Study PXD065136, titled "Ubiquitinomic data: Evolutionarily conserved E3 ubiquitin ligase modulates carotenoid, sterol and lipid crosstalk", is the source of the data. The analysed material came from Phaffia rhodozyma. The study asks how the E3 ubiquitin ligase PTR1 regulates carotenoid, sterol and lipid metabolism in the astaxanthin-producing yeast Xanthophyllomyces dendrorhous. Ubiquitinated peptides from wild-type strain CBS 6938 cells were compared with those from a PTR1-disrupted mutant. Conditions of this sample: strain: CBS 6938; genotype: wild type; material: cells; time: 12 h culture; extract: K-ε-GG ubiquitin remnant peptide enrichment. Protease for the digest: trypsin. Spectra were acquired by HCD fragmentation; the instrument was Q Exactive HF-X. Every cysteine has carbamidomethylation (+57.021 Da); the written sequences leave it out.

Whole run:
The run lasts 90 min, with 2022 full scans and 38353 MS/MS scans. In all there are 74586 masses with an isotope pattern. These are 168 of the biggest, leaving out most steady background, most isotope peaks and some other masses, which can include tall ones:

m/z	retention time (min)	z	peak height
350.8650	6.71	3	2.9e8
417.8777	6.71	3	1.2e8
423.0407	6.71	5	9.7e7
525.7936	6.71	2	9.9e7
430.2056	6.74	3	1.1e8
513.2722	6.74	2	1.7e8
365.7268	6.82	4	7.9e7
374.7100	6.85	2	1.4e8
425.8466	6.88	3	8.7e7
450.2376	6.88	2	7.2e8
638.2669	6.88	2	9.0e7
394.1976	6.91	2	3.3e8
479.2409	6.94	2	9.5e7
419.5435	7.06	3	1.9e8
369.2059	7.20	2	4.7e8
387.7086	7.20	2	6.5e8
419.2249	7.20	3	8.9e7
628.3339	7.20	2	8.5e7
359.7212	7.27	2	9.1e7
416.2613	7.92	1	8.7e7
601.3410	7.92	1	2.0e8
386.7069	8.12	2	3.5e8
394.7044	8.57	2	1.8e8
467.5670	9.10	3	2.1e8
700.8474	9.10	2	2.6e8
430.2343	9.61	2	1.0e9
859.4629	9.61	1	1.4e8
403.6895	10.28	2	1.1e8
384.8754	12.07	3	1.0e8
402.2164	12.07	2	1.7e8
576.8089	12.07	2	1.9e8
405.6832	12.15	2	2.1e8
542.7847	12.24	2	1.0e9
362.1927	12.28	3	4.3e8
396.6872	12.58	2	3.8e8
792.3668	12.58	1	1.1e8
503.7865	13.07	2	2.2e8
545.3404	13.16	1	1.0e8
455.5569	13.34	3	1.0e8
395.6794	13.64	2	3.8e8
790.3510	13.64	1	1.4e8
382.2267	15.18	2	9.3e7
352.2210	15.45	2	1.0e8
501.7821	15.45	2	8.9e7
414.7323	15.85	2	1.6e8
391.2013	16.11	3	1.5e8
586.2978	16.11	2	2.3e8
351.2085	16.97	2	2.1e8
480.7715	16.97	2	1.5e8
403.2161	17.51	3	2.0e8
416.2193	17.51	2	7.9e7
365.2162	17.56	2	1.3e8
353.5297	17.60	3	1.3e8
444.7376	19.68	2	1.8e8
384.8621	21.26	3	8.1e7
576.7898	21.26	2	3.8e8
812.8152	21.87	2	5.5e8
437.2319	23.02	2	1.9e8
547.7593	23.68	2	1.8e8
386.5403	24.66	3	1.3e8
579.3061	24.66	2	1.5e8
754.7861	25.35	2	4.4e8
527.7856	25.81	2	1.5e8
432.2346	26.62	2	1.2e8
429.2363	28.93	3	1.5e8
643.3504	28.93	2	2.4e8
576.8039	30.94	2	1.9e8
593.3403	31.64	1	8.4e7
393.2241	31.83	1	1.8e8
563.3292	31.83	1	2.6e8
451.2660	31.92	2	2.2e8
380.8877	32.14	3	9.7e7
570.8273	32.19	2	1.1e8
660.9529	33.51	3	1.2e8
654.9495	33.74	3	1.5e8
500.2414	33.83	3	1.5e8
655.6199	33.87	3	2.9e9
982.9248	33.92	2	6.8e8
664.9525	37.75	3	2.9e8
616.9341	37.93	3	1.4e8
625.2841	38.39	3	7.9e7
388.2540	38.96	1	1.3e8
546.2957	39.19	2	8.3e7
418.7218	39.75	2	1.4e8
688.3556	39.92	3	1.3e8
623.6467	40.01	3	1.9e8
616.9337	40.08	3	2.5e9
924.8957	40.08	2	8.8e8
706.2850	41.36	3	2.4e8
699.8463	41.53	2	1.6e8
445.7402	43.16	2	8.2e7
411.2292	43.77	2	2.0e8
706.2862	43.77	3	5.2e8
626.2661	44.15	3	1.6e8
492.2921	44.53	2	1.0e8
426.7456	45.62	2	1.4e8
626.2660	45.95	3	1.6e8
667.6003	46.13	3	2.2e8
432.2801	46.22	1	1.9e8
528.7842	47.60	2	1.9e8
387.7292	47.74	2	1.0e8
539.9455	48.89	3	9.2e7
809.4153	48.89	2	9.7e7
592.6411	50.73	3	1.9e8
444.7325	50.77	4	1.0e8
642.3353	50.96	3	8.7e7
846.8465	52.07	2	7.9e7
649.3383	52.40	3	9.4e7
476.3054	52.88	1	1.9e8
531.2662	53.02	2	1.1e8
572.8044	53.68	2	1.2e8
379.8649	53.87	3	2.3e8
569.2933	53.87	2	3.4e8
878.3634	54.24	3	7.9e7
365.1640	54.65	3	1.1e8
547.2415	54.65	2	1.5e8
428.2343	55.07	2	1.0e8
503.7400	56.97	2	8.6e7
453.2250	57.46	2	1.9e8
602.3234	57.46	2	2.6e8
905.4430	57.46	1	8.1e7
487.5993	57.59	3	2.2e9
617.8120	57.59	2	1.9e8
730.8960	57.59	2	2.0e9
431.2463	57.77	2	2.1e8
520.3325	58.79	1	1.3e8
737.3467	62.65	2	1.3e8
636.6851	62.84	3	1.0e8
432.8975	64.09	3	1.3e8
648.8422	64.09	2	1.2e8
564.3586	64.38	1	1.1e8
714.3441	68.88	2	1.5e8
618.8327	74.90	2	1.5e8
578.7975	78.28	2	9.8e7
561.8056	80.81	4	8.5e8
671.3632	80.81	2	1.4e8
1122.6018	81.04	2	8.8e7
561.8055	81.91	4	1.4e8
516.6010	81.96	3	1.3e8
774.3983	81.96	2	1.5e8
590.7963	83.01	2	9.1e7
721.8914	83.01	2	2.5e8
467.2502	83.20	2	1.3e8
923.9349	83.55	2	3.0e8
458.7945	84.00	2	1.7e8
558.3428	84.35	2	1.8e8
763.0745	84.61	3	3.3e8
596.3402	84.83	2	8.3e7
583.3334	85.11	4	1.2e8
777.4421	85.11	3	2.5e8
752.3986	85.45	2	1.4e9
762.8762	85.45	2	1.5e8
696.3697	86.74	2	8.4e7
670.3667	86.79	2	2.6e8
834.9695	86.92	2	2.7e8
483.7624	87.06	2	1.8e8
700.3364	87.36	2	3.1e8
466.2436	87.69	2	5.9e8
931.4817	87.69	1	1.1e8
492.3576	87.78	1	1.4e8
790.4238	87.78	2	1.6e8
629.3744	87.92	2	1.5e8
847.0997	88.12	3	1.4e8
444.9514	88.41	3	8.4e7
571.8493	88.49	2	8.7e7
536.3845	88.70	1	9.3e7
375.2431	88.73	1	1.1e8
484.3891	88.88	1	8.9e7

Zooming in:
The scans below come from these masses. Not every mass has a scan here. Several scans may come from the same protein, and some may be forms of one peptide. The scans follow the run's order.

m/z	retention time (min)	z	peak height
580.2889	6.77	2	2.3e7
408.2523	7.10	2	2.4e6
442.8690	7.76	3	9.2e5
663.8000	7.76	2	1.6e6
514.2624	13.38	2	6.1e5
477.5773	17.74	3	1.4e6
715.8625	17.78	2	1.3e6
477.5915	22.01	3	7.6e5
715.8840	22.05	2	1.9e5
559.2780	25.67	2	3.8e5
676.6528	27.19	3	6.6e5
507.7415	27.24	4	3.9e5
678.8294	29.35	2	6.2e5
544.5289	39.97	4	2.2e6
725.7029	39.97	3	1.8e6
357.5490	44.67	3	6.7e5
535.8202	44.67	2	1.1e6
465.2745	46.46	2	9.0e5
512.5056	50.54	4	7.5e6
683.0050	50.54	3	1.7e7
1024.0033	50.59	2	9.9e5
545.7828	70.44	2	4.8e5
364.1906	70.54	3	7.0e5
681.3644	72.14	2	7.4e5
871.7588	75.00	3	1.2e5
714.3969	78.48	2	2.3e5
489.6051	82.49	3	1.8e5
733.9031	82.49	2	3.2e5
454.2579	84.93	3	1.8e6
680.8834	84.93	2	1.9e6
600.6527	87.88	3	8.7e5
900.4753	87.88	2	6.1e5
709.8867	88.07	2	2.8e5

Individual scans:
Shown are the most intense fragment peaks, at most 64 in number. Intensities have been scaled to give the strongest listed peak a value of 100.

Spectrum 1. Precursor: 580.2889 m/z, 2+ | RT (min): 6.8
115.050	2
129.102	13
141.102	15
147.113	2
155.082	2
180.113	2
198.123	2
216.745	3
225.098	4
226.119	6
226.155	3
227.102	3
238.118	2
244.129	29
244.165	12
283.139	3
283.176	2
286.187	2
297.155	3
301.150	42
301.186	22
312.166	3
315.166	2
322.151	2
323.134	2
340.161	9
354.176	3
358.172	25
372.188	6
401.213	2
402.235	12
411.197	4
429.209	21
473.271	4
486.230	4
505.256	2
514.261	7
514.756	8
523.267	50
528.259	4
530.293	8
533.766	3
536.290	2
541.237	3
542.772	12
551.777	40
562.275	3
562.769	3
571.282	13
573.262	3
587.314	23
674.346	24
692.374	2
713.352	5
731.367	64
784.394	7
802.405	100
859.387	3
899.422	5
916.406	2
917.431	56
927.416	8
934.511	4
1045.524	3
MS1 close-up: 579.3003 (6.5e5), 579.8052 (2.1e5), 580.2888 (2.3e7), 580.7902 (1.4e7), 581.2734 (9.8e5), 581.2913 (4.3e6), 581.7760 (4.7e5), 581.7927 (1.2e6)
Sequence: K[+114.0429]DAGSGGATGPK (prob. 0.99)
Protein: Cytosolic sorting protein GGA2/TOM1 (A0A0F7SUZ4, Phaffia rhodozyma)
Peak assignments:
147.113,y1
244.165,y2
301.186,y3
402.235,y4
473.271,y5
530.293,y6
587.314,y7
674.346,y8
731.367,y9
802.405,y10
917.431,y11
358.172,b2
429.209,b3
486.230,b4
573.262,b5
859.387,b9
916.406,b10
129.102,y1-18
226.155,y2-18
283.176,y3-18
713.352,y9-18
784.394,y10-18
899.422,y11-18
340.161,b2-18
411.197,b3-18
401.213,a3
571.282,precursor-18^2
115.050,int. GG
155.082,int. GP

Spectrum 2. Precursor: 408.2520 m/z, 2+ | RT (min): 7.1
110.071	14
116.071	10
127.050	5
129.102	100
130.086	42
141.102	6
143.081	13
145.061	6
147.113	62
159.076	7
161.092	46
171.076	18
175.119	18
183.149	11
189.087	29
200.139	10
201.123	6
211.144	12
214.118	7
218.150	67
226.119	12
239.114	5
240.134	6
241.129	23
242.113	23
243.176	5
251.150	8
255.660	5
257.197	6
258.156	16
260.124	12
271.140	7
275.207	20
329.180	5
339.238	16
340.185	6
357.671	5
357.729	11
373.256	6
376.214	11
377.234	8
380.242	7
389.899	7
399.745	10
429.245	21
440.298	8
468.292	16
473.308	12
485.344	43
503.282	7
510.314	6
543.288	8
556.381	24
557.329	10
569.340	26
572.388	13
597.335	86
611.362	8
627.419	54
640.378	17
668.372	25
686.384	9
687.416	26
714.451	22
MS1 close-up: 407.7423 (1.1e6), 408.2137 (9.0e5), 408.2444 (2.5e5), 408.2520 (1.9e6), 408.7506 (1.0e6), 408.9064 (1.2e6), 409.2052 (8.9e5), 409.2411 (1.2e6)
Sequence: TSAAPIKK (prob. 0.99)
Protein: Uncharacterized conserved protein (A0A0F7SUR5, Phaffia rhodozyma)
Peak assignments:
147.113,y1
275.207,y2
485.344,y4
243.176,y4^2
556.381,y5
627.419,y6
714.451,y7
357.729,y7^2
189.087,b2
260.124,b3
129.102,y1-18
130.086,y1-17
257.197,y2-18
171.076,b2-18
242.113,b3-18
161.092,a2
240.134,int. AAP
339.238,int. PIK

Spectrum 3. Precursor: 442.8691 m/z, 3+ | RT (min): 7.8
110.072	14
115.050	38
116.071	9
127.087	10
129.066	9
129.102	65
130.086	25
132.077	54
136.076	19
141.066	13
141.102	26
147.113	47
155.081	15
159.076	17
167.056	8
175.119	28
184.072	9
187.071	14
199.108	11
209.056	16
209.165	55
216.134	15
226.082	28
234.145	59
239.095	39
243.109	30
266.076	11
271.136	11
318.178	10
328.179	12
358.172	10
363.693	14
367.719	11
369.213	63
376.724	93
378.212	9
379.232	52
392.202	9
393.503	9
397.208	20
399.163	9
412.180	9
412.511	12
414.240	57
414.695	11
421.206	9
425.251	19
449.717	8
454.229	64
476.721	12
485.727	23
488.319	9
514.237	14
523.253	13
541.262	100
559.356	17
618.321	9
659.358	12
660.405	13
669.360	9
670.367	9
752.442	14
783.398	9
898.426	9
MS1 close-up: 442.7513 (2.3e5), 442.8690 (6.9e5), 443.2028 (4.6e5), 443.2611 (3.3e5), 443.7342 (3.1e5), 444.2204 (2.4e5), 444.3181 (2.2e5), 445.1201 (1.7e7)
Sequence: NQGEDK[+114.0429]SGYSK (prob. 0.99)
Protein: Beta-1,6-N-acetylglucosaminyltransferase, contains WSC domain (A0A0F7SNL6, Phaffia rhodozyma)
Peak assignments:
147.113,y1
234.145,y2
397.208,y3
199.108,y3^2
454.229,y4
541.262,y5
271.136,y5^2
783.398,y6
392.202,y6^2
898.426,y7
449.717,y7^2
514.237,y8^2
243.109,b2
129.102,y1-18
130.086,y1-17
216.134,y2-18
523.253,y5-18
226.082,b2-17
136.076,immonium Y

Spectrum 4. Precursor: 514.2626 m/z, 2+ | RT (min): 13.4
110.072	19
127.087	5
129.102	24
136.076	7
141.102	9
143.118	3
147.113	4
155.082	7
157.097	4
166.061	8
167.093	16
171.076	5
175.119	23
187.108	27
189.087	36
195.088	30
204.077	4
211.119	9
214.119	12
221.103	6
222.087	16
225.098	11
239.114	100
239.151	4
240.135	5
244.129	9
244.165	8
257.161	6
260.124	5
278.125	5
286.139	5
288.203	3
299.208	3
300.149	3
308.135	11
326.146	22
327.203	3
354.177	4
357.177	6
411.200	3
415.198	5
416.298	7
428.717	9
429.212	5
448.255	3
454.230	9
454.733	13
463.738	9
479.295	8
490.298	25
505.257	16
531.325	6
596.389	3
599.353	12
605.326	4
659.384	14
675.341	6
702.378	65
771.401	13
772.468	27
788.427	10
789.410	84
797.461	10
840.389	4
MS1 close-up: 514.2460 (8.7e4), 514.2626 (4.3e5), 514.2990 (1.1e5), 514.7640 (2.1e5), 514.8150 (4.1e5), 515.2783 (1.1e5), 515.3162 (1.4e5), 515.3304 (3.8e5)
Sequence: THSPDITTR (prob. 0.99)
Protein: Midasin (A0A0F7SRI6, Phaffia rhodozyma)
Peak assignments:
175.119,y1
490.298,y4
605.326,y5
702.378,y6
789.410,y7
463.738,y8^2
239.114,b2
326.146,b3
771.401,y7-18
454.733,y8-18^2
221.103,b2-18
308.135,b3-18
211.119,a2
505.257,precursor-18^2
225.098,int. HS
110.072,immonium H

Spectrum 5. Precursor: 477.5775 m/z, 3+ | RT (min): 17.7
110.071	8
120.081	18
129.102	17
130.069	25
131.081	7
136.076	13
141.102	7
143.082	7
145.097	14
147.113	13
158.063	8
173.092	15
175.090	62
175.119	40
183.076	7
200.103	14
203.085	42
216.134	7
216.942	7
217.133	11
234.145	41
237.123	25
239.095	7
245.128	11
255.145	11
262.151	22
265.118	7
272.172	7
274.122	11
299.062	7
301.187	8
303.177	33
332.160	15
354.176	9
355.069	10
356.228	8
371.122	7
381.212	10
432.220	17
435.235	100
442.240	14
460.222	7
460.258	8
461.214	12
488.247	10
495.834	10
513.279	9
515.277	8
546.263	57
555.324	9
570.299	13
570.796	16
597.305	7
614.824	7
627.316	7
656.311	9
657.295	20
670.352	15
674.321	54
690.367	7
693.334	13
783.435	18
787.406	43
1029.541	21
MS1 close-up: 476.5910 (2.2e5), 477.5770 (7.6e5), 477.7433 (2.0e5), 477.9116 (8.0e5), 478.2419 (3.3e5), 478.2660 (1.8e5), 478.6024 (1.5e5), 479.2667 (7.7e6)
Sequence: MAAQK[+114.0429]LQNEQR (prob. 0.99)
Protein: Cytosolic sorting protein GGA2/TOM1 (A0A0F7SUZ4, Phaffia rhodozyma)
Peak assignments:
175.119,y1
303.177,y2
432.220,y3
546.263,y4
674.321,y5
787.406,y6
1029.541,y7
515.277,y7^2
614.824,y9^2
203.085,b2
274.122,b3
656.311,y5-18
657.295,y5-17
570.299,y8-18^2
570.796,y8-17^2
175.090,a2
143.082,int. AA
200.103,int. AQ
356.228,int. K[+114.0429]L
442.240,int. AQK[+114.0429]
513.279,int. AAQK[+114.0429]
555.324,int. AQK[+114.0429]L

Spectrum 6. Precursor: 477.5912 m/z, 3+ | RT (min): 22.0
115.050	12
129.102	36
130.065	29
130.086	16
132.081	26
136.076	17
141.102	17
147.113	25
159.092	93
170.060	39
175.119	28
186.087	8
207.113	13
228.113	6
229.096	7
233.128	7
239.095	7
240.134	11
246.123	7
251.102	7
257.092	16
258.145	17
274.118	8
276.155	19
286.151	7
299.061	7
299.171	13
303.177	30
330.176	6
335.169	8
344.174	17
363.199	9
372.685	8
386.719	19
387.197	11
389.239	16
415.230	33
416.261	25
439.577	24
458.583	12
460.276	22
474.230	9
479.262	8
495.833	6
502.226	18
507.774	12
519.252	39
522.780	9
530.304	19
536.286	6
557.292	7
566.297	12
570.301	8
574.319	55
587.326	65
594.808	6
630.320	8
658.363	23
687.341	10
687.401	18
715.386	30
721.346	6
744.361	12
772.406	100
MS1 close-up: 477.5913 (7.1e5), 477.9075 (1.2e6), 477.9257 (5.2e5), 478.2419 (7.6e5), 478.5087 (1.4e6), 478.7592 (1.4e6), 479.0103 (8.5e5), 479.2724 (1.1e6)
Sequence: SREEK[+114.0429]INALEK (prob. 0.99)
Protein: Cytosolic sorting protein GGA2/TOM1 (A0A0F7SUZ4, Phaffia rhodozyma)
Peak assignments:
147.113,y1
276.155,y2
389.239,y3
460.276,y4
574.319,y5
687.401,y6
502.226,b4
744.361,b5
372.685,b5^2
129.102,y1-18
130.086,y1-17
258.145,y2-18
557.292,y5-17
474.230,a4

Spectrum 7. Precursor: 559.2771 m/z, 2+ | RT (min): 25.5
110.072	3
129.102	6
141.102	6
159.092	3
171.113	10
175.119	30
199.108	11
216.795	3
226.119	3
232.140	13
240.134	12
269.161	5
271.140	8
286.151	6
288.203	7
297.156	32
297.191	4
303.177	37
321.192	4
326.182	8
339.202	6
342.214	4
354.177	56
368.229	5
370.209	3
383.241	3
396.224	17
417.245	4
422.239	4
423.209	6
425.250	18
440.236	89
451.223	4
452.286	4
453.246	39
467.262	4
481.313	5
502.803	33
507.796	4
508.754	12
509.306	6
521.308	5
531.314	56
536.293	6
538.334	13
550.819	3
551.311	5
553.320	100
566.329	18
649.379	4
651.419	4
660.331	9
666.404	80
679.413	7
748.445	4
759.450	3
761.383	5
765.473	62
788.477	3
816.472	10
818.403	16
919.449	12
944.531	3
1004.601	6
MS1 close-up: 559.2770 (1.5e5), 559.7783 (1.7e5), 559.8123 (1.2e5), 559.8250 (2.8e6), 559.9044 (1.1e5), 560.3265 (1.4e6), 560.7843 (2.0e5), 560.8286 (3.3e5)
Sequence: TPTGTGADELR (prob. 0.90)
Protein: Cytosolic sorting protein GGA2/TOM1 (A0A0F7SUZ4, Phaffia rhodozyma)
Peak assignments:
175.119,y1
288.203,y2
417.245,y3
660.331,y6
761.383,y7
818.403,y8
919.449,y9
508.754,y10^2
199.108,b2
451.223,y9-18^2
171.113,a2

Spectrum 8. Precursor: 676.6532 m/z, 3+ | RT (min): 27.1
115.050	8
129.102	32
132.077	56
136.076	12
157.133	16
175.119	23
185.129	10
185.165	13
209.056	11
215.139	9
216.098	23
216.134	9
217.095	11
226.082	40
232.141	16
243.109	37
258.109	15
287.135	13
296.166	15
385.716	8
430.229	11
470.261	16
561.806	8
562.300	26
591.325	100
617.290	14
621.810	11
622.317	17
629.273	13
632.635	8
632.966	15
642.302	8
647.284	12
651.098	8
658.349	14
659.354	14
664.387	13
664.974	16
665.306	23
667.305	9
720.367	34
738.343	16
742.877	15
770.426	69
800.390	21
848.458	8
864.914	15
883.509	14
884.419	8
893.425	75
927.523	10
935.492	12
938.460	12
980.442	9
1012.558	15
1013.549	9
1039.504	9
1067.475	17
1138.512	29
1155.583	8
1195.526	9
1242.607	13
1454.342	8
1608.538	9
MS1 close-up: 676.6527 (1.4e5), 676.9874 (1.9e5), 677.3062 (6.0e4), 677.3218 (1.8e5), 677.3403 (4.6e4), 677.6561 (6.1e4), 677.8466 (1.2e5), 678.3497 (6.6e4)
Relative to scan 3, the neutral mass is about 701.35 Da heavier. The peaks in common include scan 3's b2. Moved by the same mass, divided by the ion's charge: scan 3's y1 to 848.458 (y7 here), y2 to 935.492 (y8 here), y4 to 1155.583 (y10 here), y5 to 1242.607 (y11 here), y5^2 to 621.810 (y11^2 here).
Sequence: NQGEDK[+114.0429]SGYSKEPYVGR (prob. 0.99)
Protein: Beta-1,6-N-acetylglucosaminyltransferase, contains WSC domain (A0A0F7SNL6, Phaffia rhodozyma)
Peak assignments:
175.119,y1
232.141,y2
591.325,y5
296.166,y5^2
720.367,y6
848.458,y7
935.492,y8
1155.583,y10
1242.607,y11
621.810,y11^2
742.877,y12^2
800.390,y13^2
864.914,y14^2
893.425,y15^2
243.109,b2
884.419,y15-18^2
226.082,b2-17
136.076,immonium Y
Looks chimeric with: SQASNQATEFDR, 2+, precursor 677.31. Ions: b2 216.098, b3 287.135, y5 667.305, y6 738.343, y8 980.442, y9 1067.475, y10 1138.512

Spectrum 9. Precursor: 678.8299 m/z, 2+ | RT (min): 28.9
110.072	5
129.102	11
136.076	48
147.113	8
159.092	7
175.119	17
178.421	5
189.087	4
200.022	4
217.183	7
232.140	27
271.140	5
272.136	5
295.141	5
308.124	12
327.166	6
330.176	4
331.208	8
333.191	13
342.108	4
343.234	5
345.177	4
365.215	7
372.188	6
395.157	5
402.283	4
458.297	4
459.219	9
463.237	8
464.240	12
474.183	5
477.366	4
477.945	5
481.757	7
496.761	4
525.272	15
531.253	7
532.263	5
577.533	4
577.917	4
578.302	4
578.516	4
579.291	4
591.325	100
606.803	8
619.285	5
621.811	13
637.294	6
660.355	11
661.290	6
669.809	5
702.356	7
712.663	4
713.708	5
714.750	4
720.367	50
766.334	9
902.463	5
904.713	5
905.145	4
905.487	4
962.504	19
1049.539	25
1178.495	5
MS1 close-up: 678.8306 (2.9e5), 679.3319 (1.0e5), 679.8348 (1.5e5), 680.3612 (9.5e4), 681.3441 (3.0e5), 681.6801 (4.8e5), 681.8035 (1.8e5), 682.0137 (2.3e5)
Relative to scan 8, the neutral mass is about 671.29 Da lighter. Recurring here: that scan's y1, y2, y5 and y6.
Sequence: SGYSK[+114.0429]EPYVGR (prob. 0.99)
Protein: Beta-1,6-N-acetylglucosaminyltransferase, contains WSC domain (A0A0F7SNL6, Phaffia rhodozyma)
Peak assignments:
175.119,y1
232.140,y2
331.208,y3
591.325,y5
720.367,y6
962.504,y7
481.757,y7^2
1049.539,y8
525.272,y8^2
606.803,y9^2
308.124,b3
395.157,b4
637.294,b5
766.334,b6
702.356,y6-18
619.285,b5-18
330.176,int. SK[+114.0429]
372.188,int. K[+114.0429]E
459.219,int. SK[+114.0429]E
136.076,immonium Y

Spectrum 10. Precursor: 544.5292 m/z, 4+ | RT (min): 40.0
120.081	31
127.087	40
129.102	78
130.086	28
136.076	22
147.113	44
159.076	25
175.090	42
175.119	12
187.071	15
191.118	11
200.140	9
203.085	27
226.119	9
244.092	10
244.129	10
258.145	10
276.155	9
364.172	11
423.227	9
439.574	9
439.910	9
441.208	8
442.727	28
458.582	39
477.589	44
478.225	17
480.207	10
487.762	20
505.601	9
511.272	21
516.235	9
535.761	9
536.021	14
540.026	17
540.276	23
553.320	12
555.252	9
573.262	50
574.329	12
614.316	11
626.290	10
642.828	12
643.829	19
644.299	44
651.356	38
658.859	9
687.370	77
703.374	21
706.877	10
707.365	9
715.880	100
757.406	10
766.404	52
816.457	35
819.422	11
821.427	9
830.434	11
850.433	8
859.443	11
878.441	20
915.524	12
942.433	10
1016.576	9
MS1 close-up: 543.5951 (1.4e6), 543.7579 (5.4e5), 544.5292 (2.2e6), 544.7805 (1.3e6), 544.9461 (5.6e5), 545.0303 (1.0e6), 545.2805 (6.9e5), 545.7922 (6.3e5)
Sequence: KDAGSGGATGPK[+114.0429]RPPFNFEK (prob. 0.99)
Protein: Cytosolic sorting protein GGA2/TOM1 (A0A0F7SUZ4, Phaffia rhodozyma)
Peak assignments:
147.113,y1
276.155,y2
423.227,y3
878.441,y7
687.370,y10^2
458.582,y10^3
715.880,y11^2
477.589,y11^3
766.404,y12^2
511.272,y12^3
830.434,y14^2
244.129,b2
573.262,b7
644.299,b8
129.102,y1-18
130.086,y1-17
258.145,y2-18
706.877,y11-18^2
707.365,y11-17^2
757.406,y12-18^2
821.427,y14-18^2
850.433,y15-17^2
226.119,b2-18
441.208,b5-18
555.252,b7-18
626.290,b8-18
364.172,b9-18^2
540.026,precursor-18^4
540.276,precursor-17^4
159.076,int. TG
187.071,int. DA
244.092,int. DAG
553.320,int. GPK[+114.0429]R
120.081,immonium F

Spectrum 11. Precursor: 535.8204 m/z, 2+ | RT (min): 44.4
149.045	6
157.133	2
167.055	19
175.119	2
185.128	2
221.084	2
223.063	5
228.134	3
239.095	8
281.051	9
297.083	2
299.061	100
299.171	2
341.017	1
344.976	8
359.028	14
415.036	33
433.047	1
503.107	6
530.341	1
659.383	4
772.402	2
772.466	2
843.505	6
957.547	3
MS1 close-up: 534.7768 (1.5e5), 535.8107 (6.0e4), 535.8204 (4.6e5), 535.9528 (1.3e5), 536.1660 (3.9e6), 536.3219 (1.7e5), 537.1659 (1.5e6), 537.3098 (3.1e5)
Sequence: INALEK[+114.0429]LR (prob. 0.90)
Protein: Cytosolic sorting protein GGA2/TOM1 (A0A0F7SUZ4, Phaffia rhodozyma)
Peak assignments:
175.119,y1
530.341,y3
659.383,y4
772.466,y5
843.505,y6
957.547,y7
228.134,b2
299.171,b3

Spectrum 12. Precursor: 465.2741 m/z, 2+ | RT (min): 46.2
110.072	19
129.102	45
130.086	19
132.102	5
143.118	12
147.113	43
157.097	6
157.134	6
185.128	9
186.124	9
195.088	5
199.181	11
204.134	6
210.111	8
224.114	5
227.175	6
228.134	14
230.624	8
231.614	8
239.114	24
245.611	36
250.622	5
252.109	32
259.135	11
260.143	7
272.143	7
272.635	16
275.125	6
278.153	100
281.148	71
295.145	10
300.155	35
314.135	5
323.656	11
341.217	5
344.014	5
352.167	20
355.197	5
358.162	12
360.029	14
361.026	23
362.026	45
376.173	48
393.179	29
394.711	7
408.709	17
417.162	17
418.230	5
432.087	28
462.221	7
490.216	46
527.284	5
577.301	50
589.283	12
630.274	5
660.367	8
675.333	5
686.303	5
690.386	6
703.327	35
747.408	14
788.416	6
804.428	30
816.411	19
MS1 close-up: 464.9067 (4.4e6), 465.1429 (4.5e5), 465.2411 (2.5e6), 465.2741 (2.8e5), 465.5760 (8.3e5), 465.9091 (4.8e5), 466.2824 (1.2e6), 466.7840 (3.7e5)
Sequence: GVLK[+114.0429]VGDK (prob. 0.70)
Protein: MOSC domain containing protein (HXB, A0A0F7SHJ9, Phaffia rhodozyma), if the peptide is right
Peak assignments:
147.113,y1
418.230,y4
660.367,y5
157.097,b2
130.086,y1-17
129.102,a2
Looks chimeric with: THHNVGGLLADMK, 3+, precursor 464.91. Ions: b2 239.114, y2 278.153, b3 376.173, y3 393.179, b4 490.216, y5 577.301, b5 589.283, y6 690.386, b7 703.327, y7 747.408, y8 804.428, b8 816.411

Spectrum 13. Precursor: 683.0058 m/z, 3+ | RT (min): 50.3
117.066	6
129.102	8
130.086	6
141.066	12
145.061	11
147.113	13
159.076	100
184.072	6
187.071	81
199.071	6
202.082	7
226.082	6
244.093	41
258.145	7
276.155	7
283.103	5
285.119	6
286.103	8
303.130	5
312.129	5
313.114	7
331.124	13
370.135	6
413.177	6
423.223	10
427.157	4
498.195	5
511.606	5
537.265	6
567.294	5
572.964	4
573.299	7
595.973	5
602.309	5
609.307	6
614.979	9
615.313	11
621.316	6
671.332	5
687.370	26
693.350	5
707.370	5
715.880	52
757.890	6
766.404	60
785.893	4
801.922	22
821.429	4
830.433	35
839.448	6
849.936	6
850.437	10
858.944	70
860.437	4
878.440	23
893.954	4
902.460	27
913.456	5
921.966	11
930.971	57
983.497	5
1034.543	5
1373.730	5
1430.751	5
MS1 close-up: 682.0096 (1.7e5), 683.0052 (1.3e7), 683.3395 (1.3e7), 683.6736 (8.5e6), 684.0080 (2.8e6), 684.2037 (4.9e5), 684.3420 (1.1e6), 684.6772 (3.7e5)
Compared with scan 10, this peptide measures about 128.09 Da lighter. Shared peaks include that scan's y1, y2, y3, y7, y10^2, y11^2, y12^2 and y14^2.
Sequence: DAGSGGATGPK[+114.0429]RPPFNFEK (prob. 0.99)
Protein: Cytosolic sorting protein GGA2/TOM1 (A0A0F7SUZ4, Phaffia rhodozyma)
Peak assignments:
147.113,y1
276.155,y2
423.223,y3
537.265,y4
878.440,y7
1034.543,y8
1373.730,y10
687.370,y10^2
1430.751,y11
715.880,y11^2
766.404,y12^2
801.922,y13^2
830.433,y14^2
858.944,y15^2
902.460,y16^2
930.971,y17^2
187.071,b2
244.093,b3
331.124,b4
129.102,y1-18
130.086,y1-17
258.145,y2-18
860.437,y7-18
707.370,y11-17^2
757.890,y12-17^2
821.429,y14-18^2
849.936,y15-18^2
850.437,y15-17^2
893.954,y16-17^2
921.966,y17-18^2
226.082,b3-18
313.114,b4-18
370.135,b5-18
427.157,b6-18
498.195,b7-18
159.076,a2
303.130,a4
117.066,int. GS-28
145.061,int. GS
184.072,int. GSG-18
202.082,int. GSG

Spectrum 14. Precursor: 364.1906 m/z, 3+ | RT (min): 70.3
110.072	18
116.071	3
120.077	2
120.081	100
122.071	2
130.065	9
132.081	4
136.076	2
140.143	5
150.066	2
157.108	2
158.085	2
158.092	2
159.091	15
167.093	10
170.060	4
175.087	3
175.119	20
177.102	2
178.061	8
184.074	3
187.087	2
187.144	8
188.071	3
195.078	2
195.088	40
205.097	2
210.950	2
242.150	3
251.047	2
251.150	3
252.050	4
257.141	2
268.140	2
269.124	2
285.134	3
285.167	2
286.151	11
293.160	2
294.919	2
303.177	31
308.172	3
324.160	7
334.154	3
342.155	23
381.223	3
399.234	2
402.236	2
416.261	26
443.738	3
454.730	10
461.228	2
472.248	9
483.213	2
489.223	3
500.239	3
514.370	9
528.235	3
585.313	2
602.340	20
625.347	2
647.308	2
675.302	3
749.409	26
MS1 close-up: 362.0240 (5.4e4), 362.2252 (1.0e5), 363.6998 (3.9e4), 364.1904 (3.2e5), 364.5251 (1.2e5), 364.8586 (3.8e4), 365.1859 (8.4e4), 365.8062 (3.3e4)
Sequence: FGHFWLQR (prob. 0.99)
Protein: Midasin (A0A0F7SRI6, Phaffia rhodozyma)
Peak assignments:
175.119,y1
303.177,y2
416.261,y3
602.340,y4
749.409,y5
443.738,y6^2
472.248,y7^2
205.097,b2
342.155,b3
489.223,b4
675.302,b5
157.108,y1-18
158.092,y1-17
285.167,y2-18
286.151,y2-17
399.234,y3-17
585.313,y4-17
293.160,y4-17^2
187.087,b2-18
177.102,a2
461.228,a4
647.308,a5
167.093,int. GH-28
195.088,int. GH
242.150,int. LQ
257.141,int. HF-28
285.134,int. HF
334.154,int. FW
528.235,int. GHFW
110.072,immonium H
120.081,immonium F
159.091,immonium W

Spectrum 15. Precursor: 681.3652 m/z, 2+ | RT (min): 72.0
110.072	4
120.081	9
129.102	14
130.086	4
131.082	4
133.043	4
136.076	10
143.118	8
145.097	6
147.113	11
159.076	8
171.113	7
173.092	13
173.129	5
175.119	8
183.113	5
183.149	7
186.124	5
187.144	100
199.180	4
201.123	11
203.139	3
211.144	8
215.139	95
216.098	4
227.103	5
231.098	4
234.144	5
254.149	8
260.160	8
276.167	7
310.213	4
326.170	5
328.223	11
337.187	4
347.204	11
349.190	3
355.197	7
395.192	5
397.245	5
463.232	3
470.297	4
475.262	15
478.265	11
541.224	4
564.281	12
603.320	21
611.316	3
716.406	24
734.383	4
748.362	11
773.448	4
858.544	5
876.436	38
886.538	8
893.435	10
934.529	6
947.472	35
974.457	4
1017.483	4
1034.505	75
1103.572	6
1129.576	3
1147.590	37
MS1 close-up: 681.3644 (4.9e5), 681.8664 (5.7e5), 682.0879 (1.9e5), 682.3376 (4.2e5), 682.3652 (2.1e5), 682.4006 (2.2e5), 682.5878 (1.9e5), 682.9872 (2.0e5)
Sequence: TLLSACLQQATR (prob. 0.99)
Protein: Midasin (A0A0F7SRI6, Phaffia rhodozyma)
Peak assignments:
175.119,y1
276.167,y2
347.204,y3
475.262,y4
603.320,y5
716.406,y6
876.436,y7
947.472,y8
1034.505,y9
1147.590,y10
215.139,b2
328.223,b3
1017.483,y9-17
1129.576,y10-18
310.213,b3-18
397.245,b4-18
187.144,a2
131.082,int. SA-28
145.097,int. AT-28
159.076,int. SA
173.092,int. AT
173.129,int. LS-28
183.113,int. LS-18
201.123,int. LS
133.043,immonium C(cam)

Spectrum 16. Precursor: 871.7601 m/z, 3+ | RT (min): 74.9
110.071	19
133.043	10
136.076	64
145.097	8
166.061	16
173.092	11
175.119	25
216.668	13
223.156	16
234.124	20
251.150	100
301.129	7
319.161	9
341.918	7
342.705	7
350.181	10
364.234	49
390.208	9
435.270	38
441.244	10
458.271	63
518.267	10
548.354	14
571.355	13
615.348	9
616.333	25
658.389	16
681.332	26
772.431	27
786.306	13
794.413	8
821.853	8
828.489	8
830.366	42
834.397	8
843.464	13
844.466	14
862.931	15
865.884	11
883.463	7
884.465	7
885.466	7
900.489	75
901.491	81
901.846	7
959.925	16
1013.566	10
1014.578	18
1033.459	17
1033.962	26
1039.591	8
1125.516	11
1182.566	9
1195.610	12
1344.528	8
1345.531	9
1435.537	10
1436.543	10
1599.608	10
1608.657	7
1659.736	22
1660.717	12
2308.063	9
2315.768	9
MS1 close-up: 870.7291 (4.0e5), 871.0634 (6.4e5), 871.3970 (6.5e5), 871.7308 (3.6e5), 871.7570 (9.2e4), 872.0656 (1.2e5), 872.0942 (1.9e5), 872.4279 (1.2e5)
Sequence: LHIAIFSTAPNQDCNHIYQSQR (prob. 0.99)
Protein: Midasin (A0A0F7SRI6, Phaffia rhodozyma)
Peak assignments:
175.119,y1
390.208,y3
518.267,y4
681.332,y5
794.413,y6
1659.736,y13
830.366,y13^2
865.884,y14^2
959.925,y16^2
1033.459,y17^2
1125.516,y19^2
251.150,b2
364.234,b3
435.270,b4
548.354,b5
821.853,y13-17^2
223.156,a2
110.071,immonium H
133.043,immonium C(cam)
136.076,immonium Y
1033.962,y17^2 13C
Looks chimeric with: ATMDETHPNYGGCYIGANSLPSVR, 3+, precursor 870.73. Ions: b2 173.092, y4 458.271, y5 571.355, y6 658.389, y7 772.431, b7 786.306, y8 843.464, y9 900.489, y10 1013.566

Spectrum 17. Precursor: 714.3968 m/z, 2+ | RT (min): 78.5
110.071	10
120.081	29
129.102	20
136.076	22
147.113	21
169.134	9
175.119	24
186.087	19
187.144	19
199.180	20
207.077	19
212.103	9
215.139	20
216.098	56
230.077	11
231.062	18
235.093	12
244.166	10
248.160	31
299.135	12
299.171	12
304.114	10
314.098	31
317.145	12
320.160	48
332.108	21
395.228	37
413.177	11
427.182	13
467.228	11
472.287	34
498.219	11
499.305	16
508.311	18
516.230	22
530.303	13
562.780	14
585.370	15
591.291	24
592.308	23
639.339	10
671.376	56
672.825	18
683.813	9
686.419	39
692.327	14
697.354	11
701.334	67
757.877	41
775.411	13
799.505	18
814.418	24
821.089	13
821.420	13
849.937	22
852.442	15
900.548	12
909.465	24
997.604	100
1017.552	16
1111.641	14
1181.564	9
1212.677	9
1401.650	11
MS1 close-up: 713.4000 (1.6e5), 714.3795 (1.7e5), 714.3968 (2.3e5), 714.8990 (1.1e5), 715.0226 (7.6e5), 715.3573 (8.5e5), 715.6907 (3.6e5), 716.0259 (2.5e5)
Sequence: TNTNPTITLPSLR (prob. 0.99)
Protein: Zinc finger, MYND-type (A0A0F7SFT9, Phaffia rhodozyma)
Peak assignments:
175.119,y1
472.287,y4
585.370,y5
686.419,y6
799.505,y7
900.548,y8
997.604,y9
499.305,y9^2
1111.641,y10
216.098,b2
317.145,b3
299.135,b3-18
413.177,b4-18
Looks chimeric with: DDTLALIGYGSQGHGQGLNAR, 3+, precursor 715.02. Ions: b2 231.062, b3 332.108, b5 516.230, y5 530.303, y8 852.442, y9 909.465

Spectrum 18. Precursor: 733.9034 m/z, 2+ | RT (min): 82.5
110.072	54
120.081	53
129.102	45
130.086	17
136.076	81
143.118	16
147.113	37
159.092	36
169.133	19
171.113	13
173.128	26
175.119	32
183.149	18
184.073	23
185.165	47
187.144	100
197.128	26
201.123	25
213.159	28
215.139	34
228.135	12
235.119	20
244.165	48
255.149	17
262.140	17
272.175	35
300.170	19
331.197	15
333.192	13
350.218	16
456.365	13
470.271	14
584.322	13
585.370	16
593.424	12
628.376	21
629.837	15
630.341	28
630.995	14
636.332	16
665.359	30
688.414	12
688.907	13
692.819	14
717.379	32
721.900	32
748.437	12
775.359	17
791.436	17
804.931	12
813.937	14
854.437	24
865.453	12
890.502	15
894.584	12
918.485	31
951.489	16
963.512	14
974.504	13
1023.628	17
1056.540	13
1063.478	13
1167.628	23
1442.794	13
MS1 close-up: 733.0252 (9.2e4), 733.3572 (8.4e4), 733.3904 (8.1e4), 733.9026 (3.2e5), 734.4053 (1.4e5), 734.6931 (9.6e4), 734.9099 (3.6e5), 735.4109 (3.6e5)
Sequence: WLSLLHSPSALDK (prob. 0.99)
Protein: Midasin (A0A0F7SRI6, Phaffia rhodozyma)
Peak assignments:
147.113,y1
262.140,y2
630.341,y6
717.379,y7
854.437,y8
1167.628,y11
584.322,y11^2
300.170,b2
129.102,y1-18
130.086,y1-17
272.175,a2
110.072,immonium H
159.092,immonium W

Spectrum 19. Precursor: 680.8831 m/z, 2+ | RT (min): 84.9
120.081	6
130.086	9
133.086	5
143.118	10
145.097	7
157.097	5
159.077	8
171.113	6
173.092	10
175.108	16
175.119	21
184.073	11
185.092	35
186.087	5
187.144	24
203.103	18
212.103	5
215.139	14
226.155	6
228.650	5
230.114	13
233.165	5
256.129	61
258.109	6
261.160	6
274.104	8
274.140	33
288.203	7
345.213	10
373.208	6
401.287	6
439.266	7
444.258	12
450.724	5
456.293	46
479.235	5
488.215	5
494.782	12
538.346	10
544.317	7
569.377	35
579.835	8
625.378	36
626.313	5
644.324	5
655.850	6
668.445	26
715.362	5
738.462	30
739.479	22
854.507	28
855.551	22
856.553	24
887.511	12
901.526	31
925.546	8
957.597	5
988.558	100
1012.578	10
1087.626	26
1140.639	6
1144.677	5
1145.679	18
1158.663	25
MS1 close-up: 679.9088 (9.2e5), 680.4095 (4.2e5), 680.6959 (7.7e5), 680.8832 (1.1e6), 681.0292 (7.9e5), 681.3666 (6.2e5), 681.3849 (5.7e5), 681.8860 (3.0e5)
Sequence: TTAVSYISHLLR (prob. 0.99)
Protein: Midasin (A0A0F7SRI6, Phaffia rhodozyma)
Peak assignments:
175.119,y1
288.203,y2
401.287,y3
538.346,y4
625.378,y5
738.462,y6
901.526,y7
988.558,y8
494.782,y8^2
1087.626,y9
544.317,y9^2
1158.663,y10
579.835,y10^2
203.103,b2
274.140,b3
373.208,b4
185.092,b2-18
256.129,b3-18
175.108,a2
345.213,a4
143.118,int. AV-28
145.097,int. TA-28
171.113,int. AV
173.092,int. TA

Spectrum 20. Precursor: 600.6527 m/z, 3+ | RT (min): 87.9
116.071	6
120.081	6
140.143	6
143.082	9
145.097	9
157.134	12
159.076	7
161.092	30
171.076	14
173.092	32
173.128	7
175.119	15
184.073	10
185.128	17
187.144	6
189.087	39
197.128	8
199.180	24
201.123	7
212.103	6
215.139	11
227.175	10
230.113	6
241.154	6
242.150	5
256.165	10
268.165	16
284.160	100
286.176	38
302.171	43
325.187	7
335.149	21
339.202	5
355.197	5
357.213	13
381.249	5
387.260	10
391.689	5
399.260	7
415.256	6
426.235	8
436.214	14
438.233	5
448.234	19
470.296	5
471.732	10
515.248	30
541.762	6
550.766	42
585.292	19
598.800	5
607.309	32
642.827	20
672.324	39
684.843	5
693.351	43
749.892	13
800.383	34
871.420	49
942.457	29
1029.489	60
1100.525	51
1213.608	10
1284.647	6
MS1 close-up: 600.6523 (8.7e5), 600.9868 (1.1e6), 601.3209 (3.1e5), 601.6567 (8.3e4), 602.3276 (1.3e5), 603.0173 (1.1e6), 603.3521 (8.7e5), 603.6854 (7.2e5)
Sequence: TSLITALASAAQSHLCR (prob. 0.99)
Protein: Midasin (A0A0F7SRI6, Phaffia rhodozyma)
Peak assignments:
175.119,y1
335.149,y2
448.234,y3
585.292,y4
672.324,y5
800.383,y6
871.420,y7
436.214,y7^2
942.457,y8
471.732,y8^2
1029.489,y9
515.248,y9^2
1100.525,y10
550.766,y10^2
1213.608,y11
607.309,y11^2
1284.647,y12
642.827,y12^2
693.351,y13^2
749.892,y14^2
189.087,b2
302.171,b3
415.256,b4
391.689,y6-18^2
541.762,y10-18^2
598.800,y11-17^2
684.843,y13-17^2
171.076,b2-18
284.160,b3-18
161.092,a2
387.260,a4
143.082,int. AA
145.097,int. TA-28
157.134,int. AL-28
159.076,int. AS
173.092,int. TA
173.128,int. SL-28
185.128,int. AL
187.144,int. IT-28
197.128,int. IT-18
199.180,int. LI-28
201.123,int. SL
212.103,int. ASA-18
215.139,int. IT
227.175,int. LI
230.113,int. ASA
256.165,int. ALA
268.165,int. ITA-18
286.176,int. ITA
357.213,int. TALA
399.260,int. LITA

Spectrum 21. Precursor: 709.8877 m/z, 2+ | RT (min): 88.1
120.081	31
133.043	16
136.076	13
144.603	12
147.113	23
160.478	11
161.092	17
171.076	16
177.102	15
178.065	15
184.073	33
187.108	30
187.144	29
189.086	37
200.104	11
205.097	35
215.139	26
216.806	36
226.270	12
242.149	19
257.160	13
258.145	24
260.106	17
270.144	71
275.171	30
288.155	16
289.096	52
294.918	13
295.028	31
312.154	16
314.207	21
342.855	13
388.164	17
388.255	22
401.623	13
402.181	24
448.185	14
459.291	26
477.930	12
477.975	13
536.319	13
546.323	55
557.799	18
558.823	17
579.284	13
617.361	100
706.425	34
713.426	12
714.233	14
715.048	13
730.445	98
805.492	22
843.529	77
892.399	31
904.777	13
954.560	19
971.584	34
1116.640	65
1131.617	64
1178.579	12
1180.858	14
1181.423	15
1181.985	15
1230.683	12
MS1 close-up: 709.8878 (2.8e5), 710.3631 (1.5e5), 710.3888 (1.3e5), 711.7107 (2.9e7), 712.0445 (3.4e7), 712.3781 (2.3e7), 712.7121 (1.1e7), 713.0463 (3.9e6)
Sequence: TSVCQLLASALQK (prob. 0.99)
Protein: Midasin (A0A0F7SRI6, Phaffia rhodozyma)
Peak assignments:
147.113,y1
275.171,y2
388.255,y3
459.291,y4
546.323,y5
617.361,y6
730.445,y7
843.529,y8
971.584,y9
1131.617,y10
1230.683,y11
189.086,b2
288.155,b3
448.185,b4
257.160,y2-18
258.145,y2-17
954.560,y9-17
557.799,y10-17^2
171.076,b2-18
270.144,b3-18
161.092,a2
187.108,int. SV
242.149,int. QL
260.106,int. VC
289.096,int. CQ
388.164,int. VCQ
402.181,int. CQL
133.043,immonium C(cam)

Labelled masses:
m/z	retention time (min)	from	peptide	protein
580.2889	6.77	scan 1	K[+114.0429]DAGSGGATGPK	Cytosolic sorting protein GGA2/TOM1 (A0A0F7SUZ4)
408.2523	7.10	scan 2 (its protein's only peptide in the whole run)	TSAAPIKK	Uncharacterized conserved protein (A0A0F7SUR5) (rests on one peptide)
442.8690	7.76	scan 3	NQGEDK[+114.0429]SGYSK	Beta-1,6-N-acetylglucosaminyltransferase, contains WSC domain (A0A0F7SNL6)
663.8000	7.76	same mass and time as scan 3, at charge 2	NQGEDK[+114.0429]SGYSK	Beta-1,6-N-acetylglucosaminyltransferase, contains WSC domain (A0A0F7SNL6)
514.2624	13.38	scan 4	THSPDITTR	Midasin (A0A0F7SRI6)
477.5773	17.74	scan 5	MAAQK[+114.0429]LQNEQR	Cytosolic sorting protein GGA2/TOM1 (A0A0F7SUZ4)
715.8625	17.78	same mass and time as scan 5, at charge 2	MAAQK[+114.0429]LQNEQR	Cytosolic sorting protein GGA2/TOM1 (A0A0F7SUZ4)
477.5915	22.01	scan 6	SREEK[+114.0429]INALEK	Cytosolic sorting protein GGA2/TOM1 (A0A0F7SUZ4)
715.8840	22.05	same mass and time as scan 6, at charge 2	SREEK[+114.0429]INALEK	Cytosolic sorting protein GGA2/TOM1 (A0A0F7SUZ4)
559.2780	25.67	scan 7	TPTGTGADELR	Cytosolic sorting protein GGA2/TOM1 (A0A0F7SUZ4)
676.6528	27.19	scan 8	NQGEDK[+114.0429]SGYSKEPYVGR	Beta-1,6-N-acetylglucosaminyltransferase, contains WSC domain (A0A0F7SNL6)
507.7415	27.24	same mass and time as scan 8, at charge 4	NQGEDK[+114.0429]SGYSKEPYVGR	Beta-1,6-N-acetylglucosaminyltransferase, contains WSC domain (A0A0F7SNL6)
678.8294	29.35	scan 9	SGYSK[+114.0429]EPYVGR	Beta-1,6-N-acetylglucosaminyltransferase, contains WSC domain (A0A0F7SNL6)
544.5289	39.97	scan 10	KDAGSGGATGPK[+114.0429]RPPFNFEK	Cytosolic sorting protein GGA2/TOM1 (A0A0F7SUZ4)
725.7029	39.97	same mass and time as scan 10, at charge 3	KDAGSGGATGPK[+114.0429]RPPFNFEK	Cytosolic sorting protein GGA2/TOM1 (A0A0F7SUZ4)
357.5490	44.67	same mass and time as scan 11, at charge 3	INALEK[+114.0429]LR	Cytosolic sorting protein GGA2/TOM1 (A0A0F7SUZ4)
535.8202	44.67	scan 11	INALEK[+114.0429]LR	Cytosolic sorting protein GGA2/TOM1 (A0A0F7SUZ4)
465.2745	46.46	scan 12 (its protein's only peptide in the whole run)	GVLK[+114.0429]VGDK (uncertain)	HXB, if the peptide is right (rests on one peptide)
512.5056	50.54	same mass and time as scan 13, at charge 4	DAGSGGATGPK[+114.0429]RPPFNFEK	Cytosolic sorting protein GGA2/TOM1 (A0A0F7SUZ4)
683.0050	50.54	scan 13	DAGSGGATGPK[+114.0429]RPPFNFEK	Cytosolic sorting protein GGA2/TOM1 (A0A0F7SUZ4)
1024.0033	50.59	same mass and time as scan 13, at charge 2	DAGSGGATGPK[+114.0429]RPPFNFEK	Cytosolic sorting protein GGA2/TOM1 (A0A0F7SUZ4)
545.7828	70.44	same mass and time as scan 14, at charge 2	FGHFWLQR	Midasin (A0A0F7SRI6)
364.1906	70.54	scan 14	FGHFWLQR	Midasin (A0A0F7SRI6)
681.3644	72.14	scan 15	TLLSACLQQATR	Midasin (A0A0F7SRI6)
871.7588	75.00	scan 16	LHIAIFSTAPNQDCNHIYQSQR	Midasin (A0A0F7SRI6)
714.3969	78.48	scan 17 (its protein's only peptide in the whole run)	TNTNPTITLPSLR	Zinc finger, MYND-type (A0A0F7SFT9) (rests on one peptide)
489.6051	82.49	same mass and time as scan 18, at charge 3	WLSLLHSPSALDK	Midasin (A0A0F7SRI6)
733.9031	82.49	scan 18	WLSLLHSPSALDK	Midasin (A0A0F7SRI6)
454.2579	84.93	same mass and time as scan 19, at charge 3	TTAVSYISHLLR	Midasin (A0A0F7SRI6)
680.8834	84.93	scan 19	TTAVSYISHLLR	Midasin (A0A0F7SRI6)
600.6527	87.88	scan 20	TSLITALASAAQSHLCR	Midasin (A0A0F7SRI6)
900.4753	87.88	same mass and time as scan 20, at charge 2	TSLITALASAAQSHLCR	Midasin (A0A0F7SRI6)
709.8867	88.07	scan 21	TSVCQLLASALQK	Midasin (A0A0F7SRI6)

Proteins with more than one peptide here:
- Scans 1, 5, 6, 7, 10, 11 and 13: 7 peptides of Cytosolic sorting protein GGA2/TOM1 (A0A0F7SUZ4, Phaffia rhodozyma). These scans cover residues 258-270, 280-299, 420-430 and 457-467 of its 586 residues.
- Scans 3, 8 and 9: 3 peptides of Beta-1,6-N-acetylglucosaminyltransferase, contains WSC domain (A0A0F7SNL6, Phaffia rhodozyma). These scans cover residues 343-359 of its 566 residues.
- Scans 4, 14, 15, 16, 18, 19, 20 and 21: 8 peptides of Midasin (A0A0F7SRI6, Phaffia rhodozyma). These scans cover residues 743-754, 1142-1149, 1494-1506, 1883-1899, 2076-2088, 3431-3452, 3974-3982 and 4088-4099 of its 5241 residues.